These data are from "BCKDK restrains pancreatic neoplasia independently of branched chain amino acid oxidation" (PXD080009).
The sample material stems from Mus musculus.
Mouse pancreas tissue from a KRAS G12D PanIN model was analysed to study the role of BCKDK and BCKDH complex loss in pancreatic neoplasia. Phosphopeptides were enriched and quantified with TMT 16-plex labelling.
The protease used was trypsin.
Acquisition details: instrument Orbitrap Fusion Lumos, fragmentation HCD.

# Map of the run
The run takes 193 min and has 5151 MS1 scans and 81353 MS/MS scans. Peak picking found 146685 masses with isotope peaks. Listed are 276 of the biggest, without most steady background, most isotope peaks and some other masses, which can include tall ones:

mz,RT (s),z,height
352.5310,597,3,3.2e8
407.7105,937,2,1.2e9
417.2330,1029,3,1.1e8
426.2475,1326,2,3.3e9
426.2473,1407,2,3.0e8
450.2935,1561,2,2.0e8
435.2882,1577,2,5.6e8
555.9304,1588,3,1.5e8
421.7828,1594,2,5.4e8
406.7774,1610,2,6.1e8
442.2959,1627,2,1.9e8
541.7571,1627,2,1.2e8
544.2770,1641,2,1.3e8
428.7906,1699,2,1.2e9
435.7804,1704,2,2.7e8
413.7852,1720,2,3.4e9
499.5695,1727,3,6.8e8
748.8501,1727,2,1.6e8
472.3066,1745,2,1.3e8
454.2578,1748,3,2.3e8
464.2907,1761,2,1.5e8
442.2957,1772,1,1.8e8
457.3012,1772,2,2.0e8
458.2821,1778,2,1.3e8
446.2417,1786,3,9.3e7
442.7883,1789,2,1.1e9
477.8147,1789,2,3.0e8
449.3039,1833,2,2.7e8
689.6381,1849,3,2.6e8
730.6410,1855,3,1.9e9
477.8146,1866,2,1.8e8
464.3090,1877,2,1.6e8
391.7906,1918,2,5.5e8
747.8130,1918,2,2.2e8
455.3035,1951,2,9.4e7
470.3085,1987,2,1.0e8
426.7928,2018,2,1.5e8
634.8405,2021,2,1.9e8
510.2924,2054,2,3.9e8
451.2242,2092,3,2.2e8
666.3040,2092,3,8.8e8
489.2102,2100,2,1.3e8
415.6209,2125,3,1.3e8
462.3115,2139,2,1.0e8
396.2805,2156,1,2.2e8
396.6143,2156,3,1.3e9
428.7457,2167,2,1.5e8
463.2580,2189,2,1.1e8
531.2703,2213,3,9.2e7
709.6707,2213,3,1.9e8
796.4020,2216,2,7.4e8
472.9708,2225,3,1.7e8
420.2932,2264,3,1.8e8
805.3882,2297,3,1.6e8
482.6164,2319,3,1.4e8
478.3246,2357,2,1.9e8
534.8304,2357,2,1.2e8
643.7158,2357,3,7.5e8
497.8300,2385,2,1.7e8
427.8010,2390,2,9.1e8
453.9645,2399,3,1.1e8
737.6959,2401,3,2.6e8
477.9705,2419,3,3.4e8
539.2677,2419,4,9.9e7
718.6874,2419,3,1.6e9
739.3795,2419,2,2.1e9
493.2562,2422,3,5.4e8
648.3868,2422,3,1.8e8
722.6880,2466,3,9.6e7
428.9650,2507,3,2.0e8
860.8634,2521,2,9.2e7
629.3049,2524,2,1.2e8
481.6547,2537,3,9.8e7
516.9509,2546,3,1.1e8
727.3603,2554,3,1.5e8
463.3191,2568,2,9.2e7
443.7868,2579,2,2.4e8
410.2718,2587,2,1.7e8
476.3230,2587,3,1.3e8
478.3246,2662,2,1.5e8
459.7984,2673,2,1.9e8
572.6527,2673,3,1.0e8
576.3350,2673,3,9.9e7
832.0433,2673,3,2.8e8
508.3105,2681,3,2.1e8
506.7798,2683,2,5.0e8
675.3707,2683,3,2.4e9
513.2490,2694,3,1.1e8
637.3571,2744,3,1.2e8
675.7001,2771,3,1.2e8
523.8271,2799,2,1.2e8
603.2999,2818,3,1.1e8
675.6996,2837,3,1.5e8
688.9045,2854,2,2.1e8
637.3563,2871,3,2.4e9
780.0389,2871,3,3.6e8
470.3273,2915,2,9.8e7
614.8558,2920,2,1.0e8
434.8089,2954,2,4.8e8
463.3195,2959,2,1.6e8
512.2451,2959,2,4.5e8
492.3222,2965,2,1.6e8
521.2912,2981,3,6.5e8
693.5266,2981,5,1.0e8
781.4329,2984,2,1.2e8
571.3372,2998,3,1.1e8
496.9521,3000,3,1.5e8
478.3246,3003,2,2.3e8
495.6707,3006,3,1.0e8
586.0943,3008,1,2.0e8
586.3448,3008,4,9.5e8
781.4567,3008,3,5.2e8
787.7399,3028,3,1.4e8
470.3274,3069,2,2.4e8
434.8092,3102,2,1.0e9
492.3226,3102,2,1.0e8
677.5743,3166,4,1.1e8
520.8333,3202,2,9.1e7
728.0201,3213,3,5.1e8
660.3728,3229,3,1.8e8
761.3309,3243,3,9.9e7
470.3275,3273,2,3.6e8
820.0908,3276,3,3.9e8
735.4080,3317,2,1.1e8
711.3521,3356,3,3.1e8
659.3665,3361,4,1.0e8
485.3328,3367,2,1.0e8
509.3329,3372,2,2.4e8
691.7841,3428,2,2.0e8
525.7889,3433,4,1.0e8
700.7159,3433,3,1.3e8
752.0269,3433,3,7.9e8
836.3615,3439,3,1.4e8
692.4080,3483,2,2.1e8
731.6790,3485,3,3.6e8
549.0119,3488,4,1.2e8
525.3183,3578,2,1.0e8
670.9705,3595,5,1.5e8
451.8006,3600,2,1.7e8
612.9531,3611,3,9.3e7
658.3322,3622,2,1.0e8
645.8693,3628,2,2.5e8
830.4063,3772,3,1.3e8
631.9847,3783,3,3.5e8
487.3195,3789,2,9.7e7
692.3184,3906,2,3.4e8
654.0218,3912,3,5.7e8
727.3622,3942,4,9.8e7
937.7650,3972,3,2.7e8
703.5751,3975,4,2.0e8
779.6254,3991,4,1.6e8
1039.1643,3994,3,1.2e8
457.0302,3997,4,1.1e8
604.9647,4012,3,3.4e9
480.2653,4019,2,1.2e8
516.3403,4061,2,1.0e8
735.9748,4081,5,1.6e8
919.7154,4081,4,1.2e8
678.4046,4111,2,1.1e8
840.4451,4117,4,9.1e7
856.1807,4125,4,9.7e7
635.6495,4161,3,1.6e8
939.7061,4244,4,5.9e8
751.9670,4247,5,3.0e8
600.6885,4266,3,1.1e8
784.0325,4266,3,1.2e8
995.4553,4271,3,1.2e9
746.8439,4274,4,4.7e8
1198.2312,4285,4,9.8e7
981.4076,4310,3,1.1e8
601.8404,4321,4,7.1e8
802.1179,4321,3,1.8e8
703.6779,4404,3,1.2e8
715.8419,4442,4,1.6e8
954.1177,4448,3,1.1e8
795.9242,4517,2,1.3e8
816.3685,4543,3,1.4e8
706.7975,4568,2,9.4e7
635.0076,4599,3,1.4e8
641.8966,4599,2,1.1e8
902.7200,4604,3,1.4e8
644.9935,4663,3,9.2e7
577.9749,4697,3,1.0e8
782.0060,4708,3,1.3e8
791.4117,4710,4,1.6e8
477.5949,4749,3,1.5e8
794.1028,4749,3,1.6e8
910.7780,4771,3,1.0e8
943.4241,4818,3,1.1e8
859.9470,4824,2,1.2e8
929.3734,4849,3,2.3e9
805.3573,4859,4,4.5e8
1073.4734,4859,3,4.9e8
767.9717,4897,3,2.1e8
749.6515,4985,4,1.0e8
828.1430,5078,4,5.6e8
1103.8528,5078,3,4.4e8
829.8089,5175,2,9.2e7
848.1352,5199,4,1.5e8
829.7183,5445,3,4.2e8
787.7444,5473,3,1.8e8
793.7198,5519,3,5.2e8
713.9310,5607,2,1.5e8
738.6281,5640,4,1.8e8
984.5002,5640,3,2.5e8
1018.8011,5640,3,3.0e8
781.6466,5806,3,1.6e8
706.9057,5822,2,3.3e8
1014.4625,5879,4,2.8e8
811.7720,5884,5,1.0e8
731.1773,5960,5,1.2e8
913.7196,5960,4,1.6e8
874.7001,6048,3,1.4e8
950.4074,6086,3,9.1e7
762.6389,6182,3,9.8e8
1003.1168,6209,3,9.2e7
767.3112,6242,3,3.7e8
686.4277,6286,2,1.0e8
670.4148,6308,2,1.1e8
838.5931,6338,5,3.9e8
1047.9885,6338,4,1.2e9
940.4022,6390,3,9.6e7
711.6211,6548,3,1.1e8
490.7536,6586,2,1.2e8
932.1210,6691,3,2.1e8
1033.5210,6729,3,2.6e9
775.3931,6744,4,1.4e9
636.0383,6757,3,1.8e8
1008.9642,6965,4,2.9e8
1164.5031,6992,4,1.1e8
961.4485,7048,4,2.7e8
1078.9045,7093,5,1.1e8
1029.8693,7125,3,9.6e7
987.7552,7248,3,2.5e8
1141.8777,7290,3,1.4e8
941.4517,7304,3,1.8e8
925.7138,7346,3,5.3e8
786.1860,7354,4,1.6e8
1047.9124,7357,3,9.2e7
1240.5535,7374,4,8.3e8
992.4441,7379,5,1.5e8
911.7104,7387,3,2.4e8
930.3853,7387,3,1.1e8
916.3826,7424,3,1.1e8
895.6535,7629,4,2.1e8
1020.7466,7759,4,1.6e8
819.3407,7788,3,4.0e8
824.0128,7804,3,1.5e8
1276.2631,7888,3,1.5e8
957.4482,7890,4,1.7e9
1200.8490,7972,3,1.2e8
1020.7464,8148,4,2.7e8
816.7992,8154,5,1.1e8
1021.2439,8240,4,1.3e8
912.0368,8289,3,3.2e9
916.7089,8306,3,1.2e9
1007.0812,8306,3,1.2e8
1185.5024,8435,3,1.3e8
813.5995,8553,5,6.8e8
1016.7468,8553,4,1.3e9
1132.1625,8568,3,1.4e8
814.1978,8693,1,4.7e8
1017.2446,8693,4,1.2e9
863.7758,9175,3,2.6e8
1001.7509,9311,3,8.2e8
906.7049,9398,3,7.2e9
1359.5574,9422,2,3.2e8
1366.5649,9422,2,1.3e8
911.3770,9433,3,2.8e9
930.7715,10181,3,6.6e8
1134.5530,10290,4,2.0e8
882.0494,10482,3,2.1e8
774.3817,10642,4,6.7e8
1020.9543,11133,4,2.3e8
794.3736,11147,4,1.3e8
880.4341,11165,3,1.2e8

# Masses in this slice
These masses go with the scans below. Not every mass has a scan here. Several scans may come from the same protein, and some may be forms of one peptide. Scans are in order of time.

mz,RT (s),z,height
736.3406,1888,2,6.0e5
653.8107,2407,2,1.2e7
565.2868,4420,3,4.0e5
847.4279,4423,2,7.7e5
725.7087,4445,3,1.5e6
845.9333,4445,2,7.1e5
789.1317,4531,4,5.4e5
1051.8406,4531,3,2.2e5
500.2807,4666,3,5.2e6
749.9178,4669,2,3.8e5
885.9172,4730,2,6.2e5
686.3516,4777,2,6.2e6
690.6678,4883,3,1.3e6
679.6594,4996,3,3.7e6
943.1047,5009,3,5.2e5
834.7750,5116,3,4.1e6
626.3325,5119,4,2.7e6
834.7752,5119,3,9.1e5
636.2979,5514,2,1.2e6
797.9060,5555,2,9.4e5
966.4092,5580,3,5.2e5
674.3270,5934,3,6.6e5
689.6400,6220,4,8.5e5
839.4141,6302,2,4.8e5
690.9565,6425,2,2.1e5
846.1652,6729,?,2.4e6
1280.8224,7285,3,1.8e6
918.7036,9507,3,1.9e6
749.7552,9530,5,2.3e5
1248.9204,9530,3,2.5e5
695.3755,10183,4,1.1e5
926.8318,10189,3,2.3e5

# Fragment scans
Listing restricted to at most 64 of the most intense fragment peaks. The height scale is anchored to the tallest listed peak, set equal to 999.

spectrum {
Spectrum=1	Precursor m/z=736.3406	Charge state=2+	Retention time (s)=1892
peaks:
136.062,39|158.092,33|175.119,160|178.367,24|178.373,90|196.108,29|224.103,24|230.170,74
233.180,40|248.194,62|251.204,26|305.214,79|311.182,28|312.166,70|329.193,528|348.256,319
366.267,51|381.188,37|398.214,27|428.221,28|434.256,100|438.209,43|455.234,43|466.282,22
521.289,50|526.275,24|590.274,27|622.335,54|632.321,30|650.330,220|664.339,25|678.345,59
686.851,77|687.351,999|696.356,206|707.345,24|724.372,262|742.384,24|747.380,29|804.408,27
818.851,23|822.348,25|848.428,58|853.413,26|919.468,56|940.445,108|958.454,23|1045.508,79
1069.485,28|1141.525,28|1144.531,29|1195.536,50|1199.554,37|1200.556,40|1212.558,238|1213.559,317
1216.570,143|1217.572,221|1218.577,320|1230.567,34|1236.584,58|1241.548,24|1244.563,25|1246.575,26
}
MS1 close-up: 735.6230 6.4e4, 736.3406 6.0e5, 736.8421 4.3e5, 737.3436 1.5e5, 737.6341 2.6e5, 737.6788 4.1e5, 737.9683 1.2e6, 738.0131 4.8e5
Interpretation: (tmtpro)-ESEPTAGS(ph)PGR [0.99]
From: Wilms tumor protein 1-interacting protein (Wtip, Q7TQJ8)
Ions assigned:
| m/z | ion |
|---|---|
| 687.351 | parent-H3PO4 2+ |
| 329.193 | y3 |
| 724.372 | y8-H3PO4 |
| 650.330 | b3 |
| 175.119 | y1 |
| 940.445 | y10-H3PO4 |
| 434.256 | b1 |
| 305.214 | whole tag |
| 1045.508 | b8-H3PO4 |
| 312.166 | y3-NH3 |
| 848.428 | b5 |
| 919.468 | b6 |
| 622.335 | a3 |
| 521.289 | b2 |
| 455.234 | y5-H3PO4 |
| 158.092 | y1-NH3 |
| 632.321 | b3-H2O |
| 747.380 | b4 |
| 311.182 | y3-H2O |
| 398.214 | y4-H3PO4 |
| 853.413 | y9-H3PO4 |
| 822.348 | y8 |
| 526.275 | y6-H3PO4 |

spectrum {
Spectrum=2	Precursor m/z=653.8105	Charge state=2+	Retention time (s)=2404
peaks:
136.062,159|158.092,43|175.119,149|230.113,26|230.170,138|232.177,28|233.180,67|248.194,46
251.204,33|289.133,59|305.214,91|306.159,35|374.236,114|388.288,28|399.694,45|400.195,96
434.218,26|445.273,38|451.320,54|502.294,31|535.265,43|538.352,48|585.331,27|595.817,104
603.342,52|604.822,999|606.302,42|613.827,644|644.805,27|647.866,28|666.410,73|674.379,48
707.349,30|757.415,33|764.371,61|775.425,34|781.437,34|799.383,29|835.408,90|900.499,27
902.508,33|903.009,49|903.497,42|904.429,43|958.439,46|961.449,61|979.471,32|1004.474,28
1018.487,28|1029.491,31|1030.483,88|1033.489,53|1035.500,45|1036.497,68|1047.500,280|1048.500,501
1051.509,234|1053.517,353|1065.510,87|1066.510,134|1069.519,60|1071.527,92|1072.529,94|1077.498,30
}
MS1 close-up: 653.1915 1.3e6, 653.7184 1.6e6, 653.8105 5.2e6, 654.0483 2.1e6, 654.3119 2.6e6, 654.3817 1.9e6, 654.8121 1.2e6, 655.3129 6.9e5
Interpretation: (tmtpro)-S(ph)AGTATQMR [0.99]
From: Bcl2-associated agonist of cell death (Bad, Q61337)
Ions assigned:
| m/z | ion |
|---|---|
| 604.822 | parent-H3PO4 2+ |
| 175.119 | y1 |
| 305.214 | whole tag |
| 835.408 | y8 |
| 764.371 | y7 |
| 289.133 | y2-NH3 |
| 603.342 | b4-H3PO4 |
| 674.379 | b5-H3PO4 |
| 535.265 | y4 |
| 158.092 | y1-NH3 |
| 606.302 | y5 |
| 445.273 | b2-H3PO4 |
| 306.159 | y2 |
| 775.425 | b6-H3PO4 |
| 502.294 | b3-H3PO4 |
| 707.349 | y6 |
| 644.805 | parent-H2O 2+ |
| 434.218 | y3 |
| 230.113 | int(AGT) |

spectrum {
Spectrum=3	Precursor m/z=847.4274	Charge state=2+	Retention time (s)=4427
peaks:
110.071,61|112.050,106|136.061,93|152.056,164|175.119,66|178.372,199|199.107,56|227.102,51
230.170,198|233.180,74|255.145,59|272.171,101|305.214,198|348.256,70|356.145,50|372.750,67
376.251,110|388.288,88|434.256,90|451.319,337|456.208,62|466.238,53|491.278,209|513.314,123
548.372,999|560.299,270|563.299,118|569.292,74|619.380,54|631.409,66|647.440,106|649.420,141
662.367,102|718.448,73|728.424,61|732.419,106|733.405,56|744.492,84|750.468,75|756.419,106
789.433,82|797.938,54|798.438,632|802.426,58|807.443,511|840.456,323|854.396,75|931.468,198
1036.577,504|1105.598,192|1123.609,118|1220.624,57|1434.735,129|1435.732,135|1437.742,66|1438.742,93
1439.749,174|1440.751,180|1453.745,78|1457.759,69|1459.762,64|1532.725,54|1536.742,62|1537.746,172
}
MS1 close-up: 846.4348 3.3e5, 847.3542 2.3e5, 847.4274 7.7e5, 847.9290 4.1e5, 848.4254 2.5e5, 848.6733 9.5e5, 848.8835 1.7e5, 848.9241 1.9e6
Interpretation: (tmtpro)-ADS(ph)PVPTEQLPR [0.99]
From: Mediator of RNA polymerase II transcription subunit 26 (Med26, Q7TN02)
Ions assigned:
| m/z | ion |
|---|---|
| 798.438 | parent-H3PO4 2+ |
| 1036.577 | y9 |
| 840.456 | y7 |
| 560.299 | b3-H3PO4 |
| 491.278 | b2 |
| 305.214 | whole tag |
| 1105.598 | y10-H3PO4 |
| 513.314 | y4 |
| 376.251 | b1 |
| 756.419 | b5-H3PO4 |
| 272.171 | y2 |
| 854.396 | b5 |
| 569.292 | int(PTEQL) |
| 348.256 | a1 |
| 175.119 | y1 |
| 456.208 | int(PTEQ) |
| 255.145 | y2-NH3 |
| 1220.624 | y11-H3PO4 |

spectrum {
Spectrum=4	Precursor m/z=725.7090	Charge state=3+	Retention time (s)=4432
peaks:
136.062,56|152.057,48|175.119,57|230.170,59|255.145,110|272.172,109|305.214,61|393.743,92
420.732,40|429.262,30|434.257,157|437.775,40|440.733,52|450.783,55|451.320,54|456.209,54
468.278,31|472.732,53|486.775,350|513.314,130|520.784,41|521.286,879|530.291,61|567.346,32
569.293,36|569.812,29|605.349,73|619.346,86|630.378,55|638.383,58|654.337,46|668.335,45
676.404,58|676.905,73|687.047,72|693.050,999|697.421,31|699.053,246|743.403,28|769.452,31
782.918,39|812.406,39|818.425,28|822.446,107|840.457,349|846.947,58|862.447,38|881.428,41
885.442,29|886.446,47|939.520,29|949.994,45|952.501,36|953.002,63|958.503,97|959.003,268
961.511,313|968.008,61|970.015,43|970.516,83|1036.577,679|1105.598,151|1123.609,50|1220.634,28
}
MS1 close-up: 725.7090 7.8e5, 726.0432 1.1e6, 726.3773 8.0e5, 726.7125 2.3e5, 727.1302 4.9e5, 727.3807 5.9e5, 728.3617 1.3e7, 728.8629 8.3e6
Relative to scan 3, this peptide measures about 481.26 Da heavier. Shared peaks include scan 3's y1, y2, y4, y7 and y9.
Interpretation: (tmtpro)-EPVRADS(ph)PVPTEQLPR [0.99]
From: Mediator of RNA polymerase II transcription subunit 26 (Med26, Q7TN02)
Ions assigned:
| m/z | ion |
|---|---|
| 693.050 | parent-H3PO4 3+ |
| 521.286 | b7-H3PO4 2+ |
| 1036.577 | y9 |
| 486.775 | b6 2+ |
| 840.457 | y7 |
| 434.257 | b1 |
| 1105.598 | y10-H3PO4 |
| 513.314 | y4 |
| 255.145 | y2-NH3 |
| 272.172 | y2 |
| 822.446 | y7-H2O |
| 393.743 | b4 2+ |
| 619.346 | b9-H3PO4 2+ |
| 305.214 | whole tag |
| 846.947 | b13-H3PO4 2+ |
| 175.119 | y1 |
| 630.378 | b3 |
| 456.209 | int(PTEQ) |
| 668.335 | b9 2+ |
| 420.732 | y7 2+ |
| 782.918 | b12-H3PO4 2+ |
| 569.293 | int(PTEQL) |
| 769.452 | b4-NH3 |
| 429.262 | b5 2+ |
| 569.812 | b8-H3PO4 2+ |
| 939.520 | y8 |
| 1220.634 | y11-H3PO4 |
| 743.403 | y6 |

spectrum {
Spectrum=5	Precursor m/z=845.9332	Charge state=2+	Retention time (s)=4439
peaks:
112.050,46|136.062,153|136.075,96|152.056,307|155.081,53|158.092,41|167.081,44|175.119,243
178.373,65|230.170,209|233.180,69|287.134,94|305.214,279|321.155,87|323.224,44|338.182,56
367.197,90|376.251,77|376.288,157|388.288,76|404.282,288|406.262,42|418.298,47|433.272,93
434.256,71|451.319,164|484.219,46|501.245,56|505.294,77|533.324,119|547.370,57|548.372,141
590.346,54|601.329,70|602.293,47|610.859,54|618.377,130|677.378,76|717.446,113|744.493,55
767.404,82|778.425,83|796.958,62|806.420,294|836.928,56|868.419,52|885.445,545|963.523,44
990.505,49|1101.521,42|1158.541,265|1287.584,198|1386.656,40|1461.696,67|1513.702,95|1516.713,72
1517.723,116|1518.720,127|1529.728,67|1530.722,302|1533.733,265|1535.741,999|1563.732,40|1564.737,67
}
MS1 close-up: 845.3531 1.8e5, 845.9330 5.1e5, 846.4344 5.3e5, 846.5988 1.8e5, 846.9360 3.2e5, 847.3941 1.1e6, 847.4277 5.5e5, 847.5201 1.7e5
Interpretation: (tmtpro)-VEGSEPSVTYYR [0.99]
From: Cytochrome b5 type B (Cyb5b, Q9CQX2)
Ions assigned:
| m/z | ion |
|---|---|
| 885.445 | y7 |
| 806.420 | b5 |
| 404.282 | b1 |
| 305.214 | whole tag |
| 1158.541 | y10 |
| 175.119 | y1 |
| 1287.584 | y11 |
| 376.288 | a1 |
| 533.324 | b2 |
| 136.075 | imm Y |
| 321.155 | y2-NH3 |
| 778.425 | a5 |
| 677.378 | b4 |
| 338.182 | y2 |
| 836.928 | parent-H2O 2+ |
| 501.245 | y3 |
| 590.346 | b3 |
| 868.419 | y7-NH3 |
| 990.505 | b7 |
| 602.293 | y4 |
| 484.219 | y3-NH3 |
| 1101.521 | y9 |
| 158.092 | y1-NH3 |

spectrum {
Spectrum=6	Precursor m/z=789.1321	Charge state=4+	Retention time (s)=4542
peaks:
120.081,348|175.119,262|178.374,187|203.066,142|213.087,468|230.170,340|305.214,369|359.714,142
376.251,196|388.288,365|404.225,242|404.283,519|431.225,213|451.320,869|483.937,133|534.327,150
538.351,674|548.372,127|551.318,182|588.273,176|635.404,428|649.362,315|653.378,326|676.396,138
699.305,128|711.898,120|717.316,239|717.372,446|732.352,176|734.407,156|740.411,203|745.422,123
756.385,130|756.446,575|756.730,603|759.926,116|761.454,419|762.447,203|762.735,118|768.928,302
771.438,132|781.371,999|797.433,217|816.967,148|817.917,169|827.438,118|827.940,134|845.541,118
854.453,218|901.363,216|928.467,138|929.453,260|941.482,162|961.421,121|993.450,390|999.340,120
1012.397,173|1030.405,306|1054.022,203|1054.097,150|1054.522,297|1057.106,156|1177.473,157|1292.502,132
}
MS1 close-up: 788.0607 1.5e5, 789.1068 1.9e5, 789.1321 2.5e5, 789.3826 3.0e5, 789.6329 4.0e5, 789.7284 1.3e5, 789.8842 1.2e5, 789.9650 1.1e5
Interpretation: (tmtpro)-AGFS(ph)PDSSK(tmtpro)ADSDATSSGGSDSK(tmtpro) [0.98]
From: Mediator of RNA polymerase II transcription subunit 26 (Med26, Q7TN02)
Ions assigned:
| m/z | ion |
|---|---|
| 451.320 | y1 |
| 538.351 | y2 |
| 305.214 | whole tag |
| 120.081 | imm F |
| 653.378 | y3 |
| 649.362 | b4-H3PO4 |
| 854.453 | y6 |
| 797.433 | y5 |
| 740.411 | y4 |
| 376.251 | b1 |
| 941.482 | y7 |
| 734.407 | b9-H3PO4 2+ |
| 928.467 | b13-H3PO4 2+ |
| 827.940 | b11-H3PO4 2+ iso1 |
| 827.438 | b11-H3PO4 2+ |

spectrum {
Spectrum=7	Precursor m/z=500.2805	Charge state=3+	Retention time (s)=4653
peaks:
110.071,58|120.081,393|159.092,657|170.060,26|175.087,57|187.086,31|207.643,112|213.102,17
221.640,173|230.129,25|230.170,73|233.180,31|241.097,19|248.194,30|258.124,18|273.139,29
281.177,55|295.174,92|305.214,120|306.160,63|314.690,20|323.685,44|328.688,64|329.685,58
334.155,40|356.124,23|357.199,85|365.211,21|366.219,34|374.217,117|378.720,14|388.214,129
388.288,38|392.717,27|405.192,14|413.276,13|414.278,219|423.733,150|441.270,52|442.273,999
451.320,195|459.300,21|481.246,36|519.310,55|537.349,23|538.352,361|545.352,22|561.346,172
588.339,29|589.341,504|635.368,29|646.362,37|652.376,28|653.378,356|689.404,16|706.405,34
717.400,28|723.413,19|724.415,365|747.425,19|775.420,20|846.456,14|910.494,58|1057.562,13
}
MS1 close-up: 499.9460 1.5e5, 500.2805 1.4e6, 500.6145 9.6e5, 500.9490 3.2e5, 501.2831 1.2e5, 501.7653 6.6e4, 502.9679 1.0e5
Interpretation: (tmtpro)-HFWADSK(tmtpro) [0.99]
From: Cytochrome b5 type B (Cyb5b, Q9CQX2)
Ions assigned:
| m/z | ion |
|---|---|
| 442.273 | b1 |
| 159.092 | imm W |
| 589.341 | b2 |
| 120.081 | imm F |
| 724.415 | y4 |
| 538.352 | y2 |
| 653.378 | y3 |
| 414.278 | a1 |
| 451.320 | y1 |
| 221.640 | b1 2+ |
| 561.346 | a2 |
| 423.733 | b4 2+ |
| 388.214 | b3 2+ |
| 305.214 | whole tag |
| 295.174 | b2 2+ |
| 306.160 | int(FW-CO) |
| 910.494 | y5 |
| 110.071 | imm H |
| 334.155 | int(FW) |
| 481.246 | b5 2+ |
| 706.405 | y4-H2O |
| 635.368 | y3-H2O |
| 230.129 | int(WA-CO) |
| 775.420 | b3 |
| 747.425 | a3 |
| 258.124 | int(WA) |
| 405.192 | int(FWA) |
| 846.456 | b4 |
| 1057.562 | y6 |

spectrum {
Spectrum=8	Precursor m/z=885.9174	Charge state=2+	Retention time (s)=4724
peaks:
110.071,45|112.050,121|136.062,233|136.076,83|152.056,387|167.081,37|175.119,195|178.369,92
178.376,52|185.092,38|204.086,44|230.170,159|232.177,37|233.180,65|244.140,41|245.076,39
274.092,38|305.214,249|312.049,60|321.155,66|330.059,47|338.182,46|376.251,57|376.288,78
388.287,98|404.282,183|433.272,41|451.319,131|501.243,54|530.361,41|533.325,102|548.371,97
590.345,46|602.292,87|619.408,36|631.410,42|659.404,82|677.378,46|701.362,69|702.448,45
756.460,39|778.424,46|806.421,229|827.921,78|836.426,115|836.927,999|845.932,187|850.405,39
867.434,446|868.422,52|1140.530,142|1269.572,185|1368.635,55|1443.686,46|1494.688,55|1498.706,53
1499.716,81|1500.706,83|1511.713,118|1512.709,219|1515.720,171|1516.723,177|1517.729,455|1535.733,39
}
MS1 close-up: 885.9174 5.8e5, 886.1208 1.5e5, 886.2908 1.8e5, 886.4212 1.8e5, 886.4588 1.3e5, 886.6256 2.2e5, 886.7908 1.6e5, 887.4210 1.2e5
Against scan 5, the neutral mass is about 79.97 Da heavier. Recurring here: scan 5's b2, b3, b4, b5, y1, y2, y3 and y4.
Interpretation: (tmtpro)-VEGSEPS(ph)VTYYR [0.99]
From: Cytochrome b5 type B (Cyb5b, Q9CQX2)
Ions assigned:
| m/z | ion |
|---|---|
| 836.927 | parent-H3PO4 2+ |
| 867.434 | y7-H3PO4 |
| 305.214 | whole tag |
| 806.421 | b5 |
| 175.119 | y1 |
| 1269.572 | y11-H3PO4 |
| 404.282 | b1 |
| 1140.530 | y10-H3PO4 |
| 533.325 | b2 |
| 602.292 | y4 |
| 136.076 | imm Y |
| 376.288 | a1 |
| 701.362 | y5 |
| 321.155 | y2-NH3 |
| 501.243 | y3 |
| 778.424 | a5 |
| 590.345 | b3 |
| 677.378 | b4 |
| 338.182 | y2 |

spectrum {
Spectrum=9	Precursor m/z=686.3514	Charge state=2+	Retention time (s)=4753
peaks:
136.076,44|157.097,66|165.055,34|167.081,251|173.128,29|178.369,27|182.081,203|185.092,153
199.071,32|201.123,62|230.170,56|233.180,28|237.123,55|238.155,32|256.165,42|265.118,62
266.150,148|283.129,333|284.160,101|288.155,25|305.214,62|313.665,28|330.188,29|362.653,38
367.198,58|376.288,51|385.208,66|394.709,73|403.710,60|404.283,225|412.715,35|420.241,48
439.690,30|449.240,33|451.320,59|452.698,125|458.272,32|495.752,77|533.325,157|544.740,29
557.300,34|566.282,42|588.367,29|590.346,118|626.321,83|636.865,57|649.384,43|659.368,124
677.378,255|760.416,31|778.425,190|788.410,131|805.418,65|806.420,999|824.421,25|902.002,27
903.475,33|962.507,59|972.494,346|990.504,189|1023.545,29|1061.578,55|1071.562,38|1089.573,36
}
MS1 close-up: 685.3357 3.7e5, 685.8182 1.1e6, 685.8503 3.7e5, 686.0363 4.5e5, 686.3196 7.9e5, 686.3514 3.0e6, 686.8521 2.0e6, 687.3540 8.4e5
Compared with scan 5, the neutral mass is about 319.16 Da lighter. Shared peaks include that scan's b1, b2, b3, b4, b5 and b7. Shifted by that mass: that scan's y3 to 182.081 (y1 here), y4 to 283.129 (y2 here), y7 to 566.282 (y5 here).
Interpretation: (tmtpro)-VEGSEPSVTY [0.99]
From: Cytochrome b5 type B (Cyb5b, Q9CQX2)
Ions assigned:
| m/z | ion |
|---|---|
| 806.420 | b5 |
| 972.494 | b7-H2O |
| 283.129 | y2 |
| 677.378 | b4 |
| 167.081 | int(PS-H2O) |
| 404.283 | b1 |
| 182.081 | y1 |
| 778.425 | a5 |
| 990.504 | b7 |
| 533.325 | b2 |
| 185.092 | int(PS) |
| 266.150 | int(PSV-H2O) |
| 788.410 | b5-H2O |
| 659.368 | b4-H2O |
| 590.346 | b3 |
| 284.160 | int(PSV) |
| 385.208 | int(PSVT) |
| 157.097 | int(PS-CO) |
| 265.118 | y2-H2O |
| 305.214 | whole tag |
| 201.123 | int(VT) |
| 962.507 | a7 |
| 1061.578 | a8 |
| 376.288 | a1 |
| 136.076 | imm Y |
| 649.384 | a4 |
| 566.282 | y5 |
| 1071.562 | b8-H2O |
| 1089.573 | b8 |
| 903.475 | b6 |
| 173.128 | int(VT-CO) |
| 288.155 | int(SVT) |

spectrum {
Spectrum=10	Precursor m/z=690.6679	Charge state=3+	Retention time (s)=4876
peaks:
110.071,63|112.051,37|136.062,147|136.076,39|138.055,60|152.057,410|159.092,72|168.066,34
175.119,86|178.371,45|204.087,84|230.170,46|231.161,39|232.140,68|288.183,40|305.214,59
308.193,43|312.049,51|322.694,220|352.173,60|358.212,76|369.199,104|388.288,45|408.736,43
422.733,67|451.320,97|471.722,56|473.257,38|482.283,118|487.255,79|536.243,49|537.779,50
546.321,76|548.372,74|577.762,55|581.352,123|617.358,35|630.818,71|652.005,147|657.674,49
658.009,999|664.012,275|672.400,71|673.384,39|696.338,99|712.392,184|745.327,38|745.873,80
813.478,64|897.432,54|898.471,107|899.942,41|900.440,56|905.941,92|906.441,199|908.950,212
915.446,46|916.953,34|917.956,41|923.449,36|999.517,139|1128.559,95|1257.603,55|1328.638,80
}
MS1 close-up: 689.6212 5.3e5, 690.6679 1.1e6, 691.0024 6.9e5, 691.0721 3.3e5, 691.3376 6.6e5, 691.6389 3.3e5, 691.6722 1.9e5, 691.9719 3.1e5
Interpretation: (tmtpro)-RNS(ph)AEETWMVIHGR [0.99]
From: Cytochrome b5 type B (Cyb5b, Q9CQX2)
Ions assigned:
| m/z | ion |
|---|---|
| 658.009 | parent-H3PO4 3+ |
| 322.694 | b3-H3PO4 2+ |
| 712.392 | y6 |
| 999.517 | y8 |
| 581.352 | y5 |
| 482.283 | y4 |
| 898.471 | y7 |
| 369.199 | y3 |
| 696.338 | b9-H3PO4 2+ |
| 1128.559 | y9 |
| 175.119 | y1 |
| 745.873 | b10-H3PO4 2+ |
| 1328.638 | y11 |
| 487.255 | b6-H3PO4 2+ |
| 358.212 | b4-H3PO4 2+ |
| 159.092 | imm W |
| 630.818 | b8-H3PO4 2+ |
| 232.140 | y2 |
| 422.733 | b5-H3PO4 2+ |
| 110.071 | imm H |
| 352.173 | y3-NH3 |
| 305.214 | whole tag |
| 471.722 | b5 2+ |
| 577.762 | b7-H2O 2+ |
| 1257.603 | y10 |
| 537.779 | b7-H3PO4 2+ |
| 536.243 | b6 2+ |
| 288.183 | b2 2+ |
| 231.161 | b1 2+ |
| 745.327 | b9 2+ |

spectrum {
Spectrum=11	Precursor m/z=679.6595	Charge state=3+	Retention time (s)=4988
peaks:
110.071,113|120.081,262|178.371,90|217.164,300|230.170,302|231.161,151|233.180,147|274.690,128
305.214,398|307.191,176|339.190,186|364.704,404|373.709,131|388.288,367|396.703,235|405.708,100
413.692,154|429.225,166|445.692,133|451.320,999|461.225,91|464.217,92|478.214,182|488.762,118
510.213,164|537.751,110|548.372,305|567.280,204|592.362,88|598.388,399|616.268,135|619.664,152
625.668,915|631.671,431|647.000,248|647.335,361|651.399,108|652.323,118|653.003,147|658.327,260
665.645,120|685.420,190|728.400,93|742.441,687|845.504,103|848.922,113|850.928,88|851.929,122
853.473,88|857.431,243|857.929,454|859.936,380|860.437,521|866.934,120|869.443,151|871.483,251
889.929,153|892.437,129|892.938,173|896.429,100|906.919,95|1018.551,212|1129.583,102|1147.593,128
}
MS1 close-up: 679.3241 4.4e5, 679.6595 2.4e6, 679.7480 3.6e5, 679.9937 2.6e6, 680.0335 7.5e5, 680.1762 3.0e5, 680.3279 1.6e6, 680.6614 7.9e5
Interpretation: (tmtpro)-RM(ox)S(ph)DEFEGSFK(tmtpro) [0.99]
From: Bcl2-associated agonist of cell death (Bad, Q61337)
Ions assigned:
| m/z | ion |
|---|---|
| 451.320 | y1 |
| 742.441 | y4 |
| 598.388 | y2 |
| 305.214 | whole tag |
| 647.335 | parent-H3PO4 3+ iso1 |
| 120.081 | imm F |
| 658.327 | parent-CH4SO 3+ |
| 871.483 | y5 |
| 647.000 | parent-H3PO4 3+ |
| 396.703 | b4-H3PO4 2+ |
| 1018.551 | y6 |
| 685.420 | y3 |
| 339.190 | b3-H3PO4 2+ |
| 510.213 | b5 2+ |
| 231.161 | b1 2+ |
| 445.692 | b4 2+ |
| 1147.593 | y7 |
| 1129.583 | y7-H2O |
| 461.225 | b5-H3PO4 2+ |
| 853.473 | y5-H2O |

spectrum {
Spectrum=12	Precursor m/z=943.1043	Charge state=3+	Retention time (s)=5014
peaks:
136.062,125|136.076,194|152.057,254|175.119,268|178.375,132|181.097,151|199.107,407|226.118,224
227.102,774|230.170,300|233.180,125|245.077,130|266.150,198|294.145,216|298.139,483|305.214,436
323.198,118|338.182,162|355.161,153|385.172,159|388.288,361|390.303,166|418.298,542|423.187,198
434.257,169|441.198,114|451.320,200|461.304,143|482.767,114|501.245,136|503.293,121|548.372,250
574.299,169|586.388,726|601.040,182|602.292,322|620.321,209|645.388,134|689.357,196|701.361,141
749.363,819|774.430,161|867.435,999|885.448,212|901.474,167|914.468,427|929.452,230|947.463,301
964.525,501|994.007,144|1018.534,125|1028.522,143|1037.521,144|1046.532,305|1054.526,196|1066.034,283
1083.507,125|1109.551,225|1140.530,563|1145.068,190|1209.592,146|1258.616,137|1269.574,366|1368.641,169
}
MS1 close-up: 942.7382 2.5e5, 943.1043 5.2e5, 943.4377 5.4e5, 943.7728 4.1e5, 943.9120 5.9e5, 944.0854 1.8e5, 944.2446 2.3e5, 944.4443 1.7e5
Against scan 8, the neutral mass is about 1056.47 Da heavier. Recurring here: that scan's y1, y2, y3, y4 and y5.
Interpretation: (ac)-ATPEASGSGEK(tmtpro)VEGS(ph)EPSVTYYR [0.98]
From: Cytochrome b5 type B (Cyb5b, Q9CQX2)
Ions assigned:
| m/z | ion |
|---|---|
| 867.435 | y7-H2O |
| 1140.530 | y10-H3PO4 |
| 298.139 | int(PEA) |
| 305.214 | whole tag |
| 1269.574 | y11-H3PO4 |
| 602.292 | y4 |
| 1066.034 | y17-H3PO4 2+ |
| 175.119 | y1 |
| 1109.551 | y18-H3PO4 2+ |
| 294.145 | b3-H2O |
| 885.448 | y7 |
| 423.187 | b4-H2O |
| 136.076 | imm Y |
| 1145.068 | y19-H3PO4 2+ |
| 1368.641 | y12-H3PO4 |
| 338.182 | y2 |
| 385.172 | int(PEAS) |
| 1209.592 | y20-H3PO4 2+ |
| 994.007 | y15-H3PO4 2+ |
| 1037.521 | y16-H3PO4 2+ |
| 701.361 | y5 |
| 501.245 | y3 |
| 1083.507 | y9-H3PO4 |
| 441.198 | b4 |

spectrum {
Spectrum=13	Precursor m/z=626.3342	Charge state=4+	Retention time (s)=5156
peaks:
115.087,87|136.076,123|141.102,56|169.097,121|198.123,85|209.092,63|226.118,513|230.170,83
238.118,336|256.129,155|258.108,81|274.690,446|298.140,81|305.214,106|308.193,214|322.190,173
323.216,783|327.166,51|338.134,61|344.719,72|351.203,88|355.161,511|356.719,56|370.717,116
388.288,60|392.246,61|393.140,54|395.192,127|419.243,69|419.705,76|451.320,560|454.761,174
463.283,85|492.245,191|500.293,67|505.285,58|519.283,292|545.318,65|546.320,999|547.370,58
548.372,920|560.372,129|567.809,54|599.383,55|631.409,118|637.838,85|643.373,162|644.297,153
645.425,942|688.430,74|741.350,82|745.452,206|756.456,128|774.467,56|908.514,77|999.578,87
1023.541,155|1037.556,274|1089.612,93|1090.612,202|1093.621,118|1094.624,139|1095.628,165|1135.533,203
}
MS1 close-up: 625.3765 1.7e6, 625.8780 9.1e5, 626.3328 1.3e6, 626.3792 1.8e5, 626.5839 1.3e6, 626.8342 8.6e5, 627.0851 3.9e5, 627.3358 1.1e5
Interpretation: (tmtpro)-SAT(ph)PPPAEPASLPQEPPK(tmtpro) [0.99]
From: Ras GTPase-activating protein-binding protein 2 (G3bp2, Q3U931)
Ions assigned:
| m/z | ion |
|---|---|
| 546.320 | b3-H3PO4 |
| 645.425 | y3 |
| 548.372 | y2 |
| 323.216 | y3 2+ |
| 451.320 | y1 |
| 226.118 | int(PQ) |
| 355.161 | int(PQE) |
| 274.690 | y2 2+ |
| 238.118 | int(PAS-H2O) |
| 1037.556 | b8-H3PO4 |
| 1135.533 | b8 |
| 492.245 | int(PPPAE) |
| 1095.628 | y7-NH3 |
| 643.373 | b4-H3PO4 |
| 256.129 | int(PAS) |
| 644.297 | b3 |
| 756.456 | y4-H2O |
| 395.192 | int(PPAE) |
| 169.097 | int(PA) |
| 305.214 | whole tag |
| 999.578 | y6 |
| 198.123 | int(PQ-CO) |
| 463.283 | b2 |
| 741.350 | b4 |
| 258.108 | int(QE) |
| 298.140 | int(PAE) |
| 908.514 | b7-H3PO4 |
| 500.293 | y6 2+ |
| 392.246 | b1 |
| 774.467 | y4 |
| 141.102 | int(PA-CO) |

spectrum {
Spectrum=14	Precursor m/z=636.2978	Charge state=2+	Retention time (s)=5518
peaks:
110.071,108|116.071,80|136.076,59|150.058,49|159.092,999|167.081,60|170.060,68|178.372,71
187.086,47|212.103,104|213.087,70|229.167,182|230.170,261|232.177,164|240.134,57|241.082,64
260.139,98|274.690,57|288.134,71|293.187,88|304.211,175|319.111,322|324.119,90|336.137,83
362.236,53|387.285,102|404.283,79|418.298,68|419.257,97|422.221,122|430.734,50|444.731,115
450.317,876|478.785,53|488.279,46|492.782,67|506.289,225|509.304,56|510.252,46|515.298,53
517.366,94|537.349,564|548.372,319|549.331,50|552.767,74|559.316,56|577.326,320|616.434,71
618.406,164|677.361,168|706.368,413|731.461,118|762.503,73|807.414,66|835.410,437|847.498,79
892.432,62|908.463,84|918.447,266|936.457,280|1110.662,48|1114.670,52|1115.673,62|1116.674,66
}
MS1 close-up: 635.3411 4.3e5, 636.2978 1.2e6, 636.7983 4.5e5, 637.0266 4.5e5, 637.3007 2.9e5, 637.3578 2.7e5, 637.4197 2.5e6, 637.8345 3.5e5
Interpretation: (tmtpro)-NSAEETWM [0.99]
From: Cytochrome b5 type B (Cyb5b, Q9CQX2)
Ions assigned:
| m/z | ion |
|---|---|
| 159.092 | imm W |
| 835.410 | b5 |
| 706.368 | b4 |
| 577.326 | b3 |
| 936.457 | b6 |
| 918.447 | b6-H2O |
| 506.289 | b2 |
| 419.257 | b1 |
| 908.463 | a6 |
| 336.137 | y2 |
| 807.414 | a5 |
| 559.316 | b3-H2O |
| 549.331 | a3 |
| 150.058 | y1 |
| 488.279 | b2-H2O |

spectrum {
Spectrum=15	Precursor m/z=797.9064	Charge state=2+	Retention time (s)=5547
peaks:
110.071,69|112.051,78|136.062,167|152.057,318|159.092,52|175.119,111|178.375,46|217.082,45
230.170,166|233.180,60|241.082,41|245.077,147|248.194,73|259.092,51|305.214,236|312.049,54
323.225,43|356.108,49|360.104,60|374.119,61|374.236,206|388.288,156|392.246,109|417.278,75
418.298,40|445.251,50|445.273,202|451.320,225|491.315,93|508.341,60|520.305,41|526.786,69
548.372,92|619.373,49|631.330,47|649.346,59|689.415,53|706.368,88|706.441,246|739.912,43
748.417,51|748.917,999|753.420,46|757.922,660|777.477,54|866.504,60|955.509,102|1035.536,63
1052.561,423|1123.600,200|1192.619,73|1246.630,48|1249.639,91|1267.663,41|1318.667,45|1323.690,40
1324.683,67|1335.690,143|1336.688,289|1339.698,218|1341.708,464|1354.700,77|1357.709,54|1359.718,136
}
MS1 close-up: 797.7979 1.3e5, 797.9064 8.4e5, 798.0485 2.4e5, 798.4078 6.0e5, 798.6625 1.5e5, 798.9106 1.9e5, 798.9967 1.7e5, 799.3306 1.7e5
Interpretation: (tmtpro)-S(ph)APPNLWAAQR [0.99]
From: Bcl2-associated agonist of cell death (Bad, Q61337)
Ions assigned:
| m/z | ion |
|---|---|
| 748.917 | parent-H3PO4 2+ |
| 1052.561 | y9 |
| 305.214 | whole tag |
| 445.273 | b2-H3PO4 |
| 1123.600 | y10 |
| 175.119 | y1 |
| 955.509 | y8 |
| 526.786 | y9 2+ |
| 1035.536 | y9-NH3 |
| 866.504 | b6-H3PO4 |
| 159.092 | imm W |
| 445.251 | y4 |
| 631.330 | y5 |
| 753.420 | b5-H3PO4 |

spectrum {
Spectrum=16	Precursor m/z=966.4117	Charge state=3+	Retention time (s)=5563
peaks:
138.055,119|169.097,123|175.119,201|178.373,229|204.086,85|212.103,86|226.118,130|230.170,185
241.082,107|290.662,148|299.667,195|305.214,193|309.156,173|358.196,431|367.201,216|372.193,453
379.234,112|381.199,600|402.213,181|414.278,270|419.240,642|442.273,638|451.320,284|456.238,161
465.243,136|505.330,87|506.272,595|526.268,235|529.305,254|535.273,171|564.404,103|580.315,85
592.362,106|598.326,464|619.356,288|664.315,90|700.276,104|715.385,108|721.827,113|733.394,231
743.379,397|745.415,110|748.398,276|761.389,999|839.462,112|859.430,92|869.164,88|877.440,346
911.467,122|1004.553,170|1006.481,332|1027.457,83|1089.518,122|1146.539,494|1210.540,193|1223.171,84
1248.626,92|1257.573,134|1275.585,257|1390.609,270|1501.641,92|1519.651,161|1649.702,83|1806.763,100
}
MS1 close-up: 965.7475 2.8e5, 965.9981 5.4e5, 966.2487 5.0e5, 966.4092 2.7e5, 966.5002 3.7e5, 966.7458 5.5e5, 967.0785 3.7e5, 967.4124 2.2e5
Interpretation: (tmtpro)-HSS(ph)YPAGTEEDEGM(ox)EEELSPFR [0.98]
From: Bcl2-associated agonist of cell death (Bad, Q61337)
Ions assigned:
| m/z | ion |
|---|---|
| 761.389 | b4-H3PO4 |
| 419.240 | y3 |
| 442.273 | b1 |
| 381.199 | b4-H3PO4 2+ |
| 506.272 | y4 |
| 1146.539 | y10-CH4SO |
| 598.326 | b3-H3PO4 |
| 877.440 | y7 |
| 1006.481 | y8 |
| 619.356 | y5 |
| 748.398 | y6 |
| 414.278 | a1 |
| 1390.609 | y12-CH4SO |
| 1275.585 | y11-CH4SO |
| 529.305 | b2 |
| 175.119 | y1 |
| 299.667 | b3-H3PO4 2+ |
| 1210.540 | y10 |
| 305.214 | whole tag |
| 402.213 | y3-NH3 |
| 1519.651 | y13-CH4SO |
| 465.243 | b6-H3PO4 2+ |
| 226.118 | int(PAG) |
| 169.097 | int(PA) |
| 1089.518 | y9-CH4SO |
| 1806.763 | y16-CH4SO |
| 859.430 | y7-H2O |
| 1027.457 | b6 |

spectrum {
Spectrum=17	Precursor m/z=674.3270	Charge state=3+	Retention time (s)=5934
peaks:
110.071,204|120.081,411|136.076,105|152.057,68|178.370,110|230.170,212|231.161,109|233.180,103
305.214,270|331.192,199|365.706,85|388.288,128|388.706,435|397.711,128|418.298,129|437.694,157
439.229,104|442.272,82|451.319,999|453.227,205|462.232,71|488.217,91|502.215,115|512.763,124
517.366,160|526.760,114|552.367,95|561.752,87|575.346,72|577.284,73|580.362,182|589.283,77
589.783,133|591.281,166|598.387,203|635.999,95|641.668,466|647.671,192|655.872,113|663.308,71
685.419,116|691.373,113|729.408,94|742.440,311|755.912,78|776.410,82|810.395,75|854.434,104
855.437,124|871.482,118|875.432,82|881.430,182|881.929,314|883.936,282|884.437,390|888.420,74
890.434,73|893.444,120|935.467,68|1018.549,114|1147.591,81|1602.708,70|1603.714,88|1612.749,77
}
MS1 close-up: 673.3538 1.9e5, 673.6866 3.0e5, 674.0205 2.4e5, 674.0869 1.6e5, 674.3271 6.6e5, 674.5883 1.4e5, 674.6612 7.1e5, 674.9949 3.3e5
Relative to scan 11, the neutral mass is about 16.00 Da lighter. Recurring here: scan 11's b1 2+, y1, y2, y3, y4, y5, y6 and y7. Shifted by that mass, divided by the ion's charge: scan 11's b4 2+ to 437.694, b5 2+ to 502.215.
Interpretation: (tmtpro)-RMS(ph)DEFEGSFK(tmtpro) [0.99]
From: Bcl2-associated agonist of cell death (Bad, Q61337)
Ions assigned:
| m/z | ion |
|---|---|
| 451.319 | y1 |
| 641.668 | parent-H3PO4 3+ |
| 388.706 | b4-H3PO4 2+ |
| 120.081 | imm F |
| 742.440 | y4 |
| 305.214 | whole tag |
| 453.227 | b5-H3PO4 2+ |
| 598.387 | y2 |
| 331.192 | b3-H3PO4 2+ |
| 591.281 | b7-H3PO4 2+ |
| 437.694 | b4 2+ |
| 871.482 | y5 |
| 685.419 | y3 |
| 502.215 | b5 2+ |
| 1018.549 | y6 |
| 526.760 | b6-H3PO4 2+ |
| 231.161 | b1 2+ |
| 776.410 | b4-H3PO4 |
| 1147.591 | y7 |
| 663.308 | b9-H3PO4 2+ |

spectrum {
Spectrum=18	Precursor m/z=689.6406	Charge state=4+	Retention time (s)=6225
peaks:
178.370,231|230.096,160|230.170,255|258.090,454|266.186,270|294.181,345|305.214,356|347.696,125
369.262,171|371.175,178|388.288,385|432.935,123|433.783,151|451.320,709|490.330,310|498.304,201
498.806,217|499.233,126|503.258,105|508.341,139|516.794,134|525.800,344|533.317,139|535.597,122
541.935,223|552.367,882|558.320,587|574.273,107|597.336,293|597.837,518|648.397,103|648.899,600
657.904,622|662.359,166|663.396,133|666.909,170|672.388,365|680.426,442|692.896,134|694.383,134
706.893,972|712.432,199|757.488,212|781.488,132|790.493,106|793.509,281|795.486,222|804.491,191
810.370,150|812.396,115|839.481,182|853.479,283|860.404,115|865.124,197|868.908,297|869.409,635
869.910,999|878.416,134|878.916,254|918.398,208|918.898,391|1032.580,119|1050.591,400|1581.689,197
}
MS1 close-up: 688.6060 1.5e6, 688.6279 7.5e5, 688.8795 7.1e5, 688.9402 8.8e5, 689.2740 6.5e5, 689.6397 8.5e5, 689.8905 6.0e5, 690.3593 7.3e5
Interpretation: (tmtpro)-PSS(ph)PGLGK(tmtpro)PPVPC(cam)LQTK(tmtpro) [0.80]; or (tmtpro)-PS(ph)SPGLGK(tmtpro)PPVPC(cam)LQTK(tmtpro) [0.15]
Same sequence; the site is what is uncertain.
From: Mediator of RNA polymerase II transcription subunit 26 (Med26, Q7TN02)
Ions assigned (best match):
| m/z | ion |
|---|---|
| 706.893 | b8 2+ |
| 552.367 | y2 |
| 451.320 | y1 |
| 657.904 | b8-H3PO4 2+ |
| 558.320 | b3-H3PO4 |
| 680.426 | y3 |
| 1050.591 | y6 |
| 672.388 | y9 2+ |
| 305.214 | whole tag |
| 294.181 | int(PPV) |
| 525.800 | y6 2+ |
| 853.479 | b11 2+ |
| 793.509 | y4 |
| 757.488 | int(PGLGK(tmtpro)) |
| 804.491 | b11-H3PO4 2+ |
| 371.175 | int(PC(cam)L) |
| 810.370 | b5 |
| 516.794 | y6-H2O 2+ |
| 663.396 | y3-NH3 |
| 499.233 | int(PC(cam)LQ) |
| 1032.580 | y6-H2O |

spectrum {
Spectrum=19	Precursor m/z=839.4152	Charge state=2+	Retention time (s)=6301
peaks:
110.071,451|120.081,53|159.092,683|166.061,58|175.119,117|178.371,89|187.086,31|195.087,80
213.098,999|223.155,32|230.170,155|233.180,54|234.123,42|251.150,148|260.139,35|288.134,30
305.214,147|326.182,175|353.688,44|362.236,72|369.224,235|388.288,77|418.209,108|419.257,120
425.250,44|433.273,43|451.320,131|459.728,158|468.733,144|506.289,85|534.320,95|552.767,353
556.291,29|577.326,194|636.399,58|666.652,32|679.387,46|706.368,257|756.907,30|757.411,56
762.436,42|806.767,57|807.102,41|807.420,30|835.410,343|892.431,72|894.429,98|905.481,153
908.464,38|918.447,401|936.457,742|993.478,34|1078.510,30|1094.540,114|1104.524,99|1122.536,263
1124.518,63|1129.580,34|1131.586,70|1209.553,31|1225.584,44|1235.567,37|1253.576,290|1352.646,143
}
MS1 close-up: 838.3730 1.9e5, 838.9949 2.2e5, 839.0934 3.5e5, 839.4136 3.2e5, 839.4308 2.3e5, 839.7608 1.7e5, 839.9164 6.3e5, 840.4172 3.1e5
Relative to scan 14, the neutral mass is about 406.23 Da heavier. Shared peaks include that scan's b1, b2, b3, b4, b5 and b6. Moved by the same mass: scan 14's y1 to 556.291 (y5 here).
Interpretation: (tmtpro)-NSAEETWMVIHG [0.99]
From: Cytochrome b5 type B (Cyb5b, Q9CQX2)
Ions assigned:
| m/z | ion |
|---|---|
| 213.098 | y2 |
| 936.457 | b6 |
| 159.092 | imm W |
| 110.071 | imm H |
| 918.447 | b6-H2O |
| 835.410 | b5 |
| 1253.576 | b8 |
| 1122.536 | b7 |
| 706.368 | b4 |
| 577.326 | b3 |
| 326.182 | y3 |
| 251.150 | int(IH) |
| 305.214 | whole tag |
| 1352.646 | b9 |
| 419.257 | b1 |
| 1094.540 | a7 |
| 1104.524 | b7-H2O |
| 506.289 | b2 |
| 195.087 | y2-H2O |
| 425.250 | y4 |
| 1225.584 | a8 |
| 908.464 | a6 |
| 1235.567 | b8-H2O |
| 260.139 | int(TW-CO) |
| 223.155 | int(IH-CO) |
| 288.134 | int(TW) |
| 807.420 | a5 |
| 556.291 | y5 |

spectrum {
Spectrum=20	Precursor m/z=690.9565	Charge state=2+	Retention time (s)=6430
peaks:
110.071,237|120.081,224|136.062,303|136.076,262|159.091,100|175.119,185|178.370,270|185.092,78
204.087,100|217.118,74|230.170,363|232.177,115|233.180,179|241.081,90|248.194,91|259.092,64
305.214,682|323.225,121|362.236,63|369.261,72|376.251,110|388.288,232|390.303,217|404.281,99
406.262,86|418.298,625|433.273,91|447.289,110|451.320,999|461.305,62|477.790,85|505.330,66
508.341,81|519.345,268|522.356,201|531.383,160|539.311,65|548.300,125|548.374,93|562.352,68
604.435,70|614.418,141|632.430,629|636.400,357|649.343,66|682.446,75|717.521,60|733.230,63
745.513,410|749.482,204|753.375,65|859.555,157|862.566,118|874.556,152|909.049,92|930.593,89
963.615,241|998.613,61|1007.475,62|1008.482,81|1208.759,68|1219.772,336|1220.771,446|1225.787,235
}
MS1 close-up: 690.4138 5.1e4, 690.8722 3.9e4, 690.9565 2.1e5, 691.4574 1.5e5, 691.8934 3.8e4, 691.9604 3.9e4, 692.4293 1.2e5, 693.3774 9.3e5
Interpretation: (tmtpro)-LTLLNAK(tmtpro) [0.99]
From: Mimecan (Ogn, Q62000)
Ions assigned:
| m/z | ion |
|---|---|
| 451.320 | y1 |
| 305.214 | whole tag |
| 632.430 | b3 |
| 418.298 | b1 |
| 745.513 | b4 |
| 636.400 | y3 |
| 519.345 | b2 |
| 963.615 | y6 |
| 390.303 | a1 |
| 749.482 | y4 |
| 522.356 | y2 |
| 859.555 | b5 |
| 614.418 | b3-H2O |
| 862.566 | y5 |
| 930.593 | b6 |
| 682.446 | parent-NH3 2+ |
| 604.435 | a3 |
| 505.330 | y2-NH3 |
| 717.521 | a4 |

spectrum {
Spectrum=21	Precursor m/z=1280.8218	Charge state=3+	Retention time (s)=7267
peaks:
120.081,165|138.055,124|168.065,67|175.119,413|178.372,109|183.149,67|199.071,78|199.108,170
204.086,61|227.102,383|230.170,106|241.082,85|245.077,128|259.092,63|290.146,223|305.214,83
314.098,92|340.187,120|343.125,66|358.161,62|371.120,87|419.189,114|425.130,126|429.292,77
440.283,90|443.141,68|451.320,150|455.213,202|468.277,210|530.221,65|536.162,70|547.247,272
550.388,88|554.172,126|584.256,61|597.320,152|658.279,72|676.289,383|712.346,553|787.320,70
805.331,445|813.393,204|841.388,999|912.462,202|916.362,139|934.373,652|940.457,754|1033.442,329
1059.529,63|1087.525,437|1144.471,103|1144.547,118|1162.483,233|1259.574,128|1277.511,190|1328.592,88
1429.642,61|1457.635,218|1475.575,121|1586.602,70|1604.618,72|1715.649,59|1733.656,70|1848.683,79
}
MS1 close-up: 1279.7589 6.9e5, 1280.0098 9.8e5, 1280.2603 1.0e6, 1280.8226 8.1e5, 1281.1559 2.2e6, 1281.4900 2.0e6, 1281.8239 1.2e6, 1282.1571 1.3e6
Interpretation: (tmtpro)-YEDEVFGDS(ph)EPELDEES(ph)EDEVEEEQEDR [0.99]
From: Ras GTPase-activating protein-binding protein 2 (G3bp2, Q3U931)
Ions assigned:
| m/z | ion |
|---|---|
| 841.388 | b4 |
| 940.457 | b5 |
| 934.373 | y7 |
| 712.346 | b3 |
| 805.331 | y6 |
| 1087.525 | b6 |
| 175.119 | y1 |
| 227.102 | int(EP) |
| 676.289 | y5 |
| 1033.442 | y8 |
| 547.247 | y4 |
| 1162.483 | y9 |
| 290.146 | y2 |
| 1457.635 | b10-H3PO4 |
| 468.277 | b1 |
| 813.393 | a4 |
| 455.213 | int(PELD) |
| 912.462 | a5 |
| 1277.511 | y10 |
| 199.108 | int(EP-CO) |
| 120.081 | imm F |
| 597.320 | b2 |
| 916.362 | y7-H2O |
| 245.077 | int(ED) |
| 1259.574 | b8 |
| 1475.575 | y12-H3PO4 |
| 340.187 | int(PEL) |
| 1144.547 | b7 |
| 419.189 | y3 |
| 1144.471 | y9-H2O |
| 440.283 | a1 |
| 1328.592 | b9-H3PO4 |
| 241.082 | int(EE-H2O) |
| 305.214 | whole tag |
| 1848.683 | y15-H3PO4 |
| 658.279 | y5-H2O |
| 1604.618 | y13-H3PO4 |
| 787.320 | y6-H2O |
| 1733.656 | y14-H3PO4 |
| 530.221 | y4-NH3 |
| 1059.529 | a6 |
| 259.092 | int(EE) |
| 358.161 | int(ELD) |
| 584.256 | int(PELDE) |

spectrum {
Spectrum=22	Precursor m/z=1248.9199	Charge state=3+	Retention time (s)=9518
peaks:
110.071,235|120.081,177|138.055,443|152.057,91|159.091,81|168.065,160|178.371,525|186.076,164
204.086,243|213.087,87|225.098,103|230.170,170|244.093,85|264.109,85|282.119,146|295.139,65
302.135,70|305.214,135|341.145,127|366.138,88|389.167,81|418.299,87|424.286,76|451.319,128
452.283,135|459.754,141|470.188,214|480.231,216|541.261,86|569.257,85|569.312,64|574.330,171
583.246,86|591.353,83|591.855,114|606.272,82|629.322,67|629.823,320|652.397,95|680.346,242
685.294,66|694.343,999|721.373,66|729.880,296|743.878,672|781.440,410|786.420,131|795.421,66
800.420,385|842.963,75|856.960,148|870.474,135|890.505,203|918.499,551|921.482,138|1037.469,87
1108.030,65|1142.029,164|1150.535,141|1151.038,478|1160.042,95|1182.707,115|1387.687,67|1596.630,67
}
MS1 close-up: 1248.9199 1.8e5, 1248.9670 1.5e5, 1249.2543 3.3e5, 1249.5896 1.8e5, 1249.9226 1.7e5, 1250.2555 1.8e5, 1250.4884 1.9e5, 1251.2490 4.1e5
Interpretation: (tmtpro)-FLSEHPGGEEVLLEQAGADATESFEDVGHSPDA [0.90]
From: Cytochrome b5 type B (Cyb5b, Q9CQX2)
Ions assigned:
| m/z | ion |
|---|---|
| 694.343 | b10 2+ |
| 743.878 | b11 2+ |
| 918.499 | b5 |
| 781.440 | b4 |
| 800.420 | b12 2+ |
| 629.823 | b9 2+ |
| 110.071 | imm H |
| 470.188 | int(PGGEE) |
| 890.505 | a5 |
| 120.081 | imm F |
| 856.960 | b13 2+ |
| 282.119 | int(GHS) |
| 459.754 | b5 2+ |
| 921.482 | b14 2+ |
| 305.214 | whole tag |
| 452.283 | b1 |
| 341.145 | int(PGGE) |
| 225.098 | int(HS) |
| 652.397 | b3 |
| 213.087 | int(PD) |
| 583.246 | y6 |
| 244.093 | int(GGE) |
| 569.257 | int(PGGEEV) |
| 264.109 | int(GHS-H2O) |
| 389.167 | y4 |
| 424.286 | a1 |
| 302.135 | y3 |
| 1387.687 | b10 |

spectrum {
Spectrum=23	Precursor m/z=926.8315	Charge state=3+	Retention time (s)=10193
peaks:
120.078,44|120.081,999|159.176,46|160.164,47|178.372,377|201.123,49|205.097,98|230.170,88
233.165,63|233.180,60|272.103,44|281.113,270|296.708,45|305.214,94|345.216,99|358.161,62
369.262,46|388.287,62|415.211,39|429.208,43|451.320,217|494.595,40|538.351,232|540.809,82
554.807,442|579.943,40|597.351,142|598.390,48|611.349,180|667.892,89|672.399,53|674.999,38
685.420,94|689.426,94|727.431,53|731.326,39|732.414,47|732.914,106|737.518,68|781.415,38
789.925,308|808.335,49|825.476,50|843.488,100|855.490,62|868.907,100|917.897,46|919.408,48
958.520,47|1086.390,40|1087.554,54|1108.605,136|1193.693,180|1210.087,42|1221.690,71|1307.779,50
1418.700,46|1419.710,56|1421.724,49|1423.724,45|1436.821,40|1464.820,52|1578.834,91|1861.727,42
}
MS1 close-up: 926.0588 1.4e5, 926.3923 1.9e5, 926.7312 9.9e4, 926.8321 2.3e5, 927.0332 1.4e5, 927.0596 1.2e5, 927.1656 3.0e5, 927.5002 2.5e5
Interpretation: (tmtpro)-RLDFTGNLIEDIEDGTFSK(tmtpro) [0.99]
From: Mimecan (Ogn, Q62000)
Ions assigned:
| m/z | ion |
|---|---|
| 120.081 | imm F |
| 554.807 | b7 2+ |
| 789.925 | b11 2+ |
| 538.351 | y2 |
| 451.320 | y1 |
| 611.349 | b8 2+ |
| 1193.693 | a8 |
| 1108.605 | b7 |
| 843.488 | y5 |
| 345.216 | b3 2+ |
| 685.420 | y3 |
| 305.214 | whole tag |
| 689.426 | b3 |
| 1578.834 | b11 |
| 667.892 | b9 2+ |
| 1221.690 | b8 |
| 358.161 | int(IED) |
| 1087.554 | y7 |
| 672.399 | b3-NH3 |
| 825.476 | y5-H2O |
| 958.520 | y6 |
| 732.414 | b10 2+ |
| 781.415 | b11-NH3 2+ |

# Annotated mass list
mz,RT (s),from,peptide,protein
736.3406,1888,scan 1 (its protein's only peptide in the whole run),(tmtpro)-ESEPTAGS(ph)PGR,Wtip (rests on one peptide)
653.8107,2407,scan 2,(tmtpro)-S(ph)AGTATQMR,Bad
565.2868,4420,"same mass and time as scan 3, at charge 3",(tmtpro)-ADS(ph)PVPTEQLPR,Med26
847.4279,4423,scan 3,(tmtpro)-ADS(ph)PVPTEQLPR,Med26
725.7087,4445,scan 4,(tmtpro)-EPVRADS(ph)PVPTEQLPR,Med26
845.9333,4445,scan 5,(tmtpro)-VEGSEPSVTYYR,Cyb5b
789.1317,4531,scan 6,(tmtpro)-AGFS(ph)PDSSK(tmtpro)ADSDATSSGGSDSK(tmtpro),Med26
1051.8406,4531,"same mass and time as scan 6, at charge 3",(tmtpro)-AGFS(ph)PDSSK(tmtpro)ADSDATSSGGSDSK(tmtpro),Med26
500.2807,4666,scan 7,(tmtpro)-HFWADSK(tmtpro),Cyb5b
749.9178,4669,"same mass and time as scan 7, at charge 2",(tmtpro)-HFWADSK(tmtpro),Cyb5b
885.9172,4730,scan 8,(tmtpro)-VEGSEPS(ph)VTYYR,Cyb5b
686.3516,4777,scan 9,(tmtpro)-VEGSEPSVTY,Cyb5b
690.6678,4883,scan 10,(tmtpro)-RNS(ph)AEETWMVIHGR,Cyb5b
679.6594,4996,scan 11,(tmtpro)-RM(ox)S(ph)DEFEGSFK(tmtpro),Bad
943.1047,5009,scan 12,(ac)-ATPEASGSGEK(tmtpro)VEGS(ph)EPSVTYYR,Cyb5b
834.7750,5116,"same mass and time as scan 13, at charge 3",(tmtpro)-SAT(ph)PPPAEPASLPQEPPK(tmtpro),G3bp2
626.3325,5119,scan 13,(tmtpro)-SAT(ph)PPPAEPASLPQEPPK(tmtpro),G3bp2
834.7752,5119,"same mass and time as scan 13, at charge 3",(tmtpro)-SAT(ph)PPPAEPASLPQEPPK(tmtpro),G3bp2
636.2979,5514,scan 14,(tmtpro)-NSAEETWM,Cyb5b
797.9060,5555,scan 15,(tmtpro)-S(ph)APPNLWAAQR,Bad
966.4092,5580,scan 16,(tmtpro)-HSS(ph)YPAGTEEDEGM(ox)EEELSPFR,Bad
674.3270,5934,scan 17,(tmtpro)-RMS(ph)DEFEGSFK(tmtpro),Bad
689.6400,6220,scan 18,(tmtpro)-PSS(ph)PGLGK(tmtpro)PPVPC(cam)LQTK(tmtpro) (site uncertain),Med26
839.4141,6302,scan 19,(tmtpro)-NSAEETWMVIHG,Cyb5b
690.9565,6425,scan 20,(tmtpro)-LTLLNAK(tmtpro),Ogn
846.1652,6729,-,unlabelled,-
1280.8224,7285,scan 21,(tmtpro)-YEDEVFGDS(ph)EPELDEES(ph)EDEVEEEQEDR,G3bp2
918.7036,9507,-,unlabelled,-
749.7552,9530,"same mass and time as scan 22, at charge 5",(tmtpro)-FLSEHPGGEEVLLEQAGADATESFEDVGHSPDA,Cyb5b
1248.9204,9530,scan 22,(tmtpro)-FLSEHPGGEEVLLEQAGADATESFEDVGHSPDA,Cyb5b
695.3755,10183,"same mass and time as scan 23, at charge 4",(tmtpro)-RLDFTGNLIEDIEDGTFSK(tmtpro),Ogn
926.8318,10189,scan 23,(tmtpro)-RLDFTGNLIEDIEDGTFSK(tmtpro),Ogn

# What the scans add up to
- Scans 2, 11, 15, 16 and 17: 4 peptides of Bcl2-associated agonist of cell death (Bad, Q61337). These scans cover residues 110-131, 136-146, 153-163 and 170-178 of its 204 residues.
- Scans 3, 4, 6 and 18: 4 peptides of Mediator of RNA polymerase II transcription subunit 26 (Med26, Q7TN02). These scans cover residues 230-246, 358-380 and 429-444 of its 588 residues.
- Scans 5, 7, 8, 9, 10, 12, 14, 19 and 22: 8 peptides of Cytochrome b5 type B (Cyb5b, Q9CQX2). These scans cover residues 2-24, 31-44, 51-83 and 138-144 of its 146 residues.
- Scans 13 and 21: 2 peptides of Ras GTPase-activating protein-binding protein 2 (G3bp2, Q3U931). These scans cover residues 133-160 and 225-242 of its 448 residues.
- Scans 20 and 23: 2 peptides of Mimecan (Ogn, Q62000). These scans cover residues 147-165 and 189-195 of its 298 residues.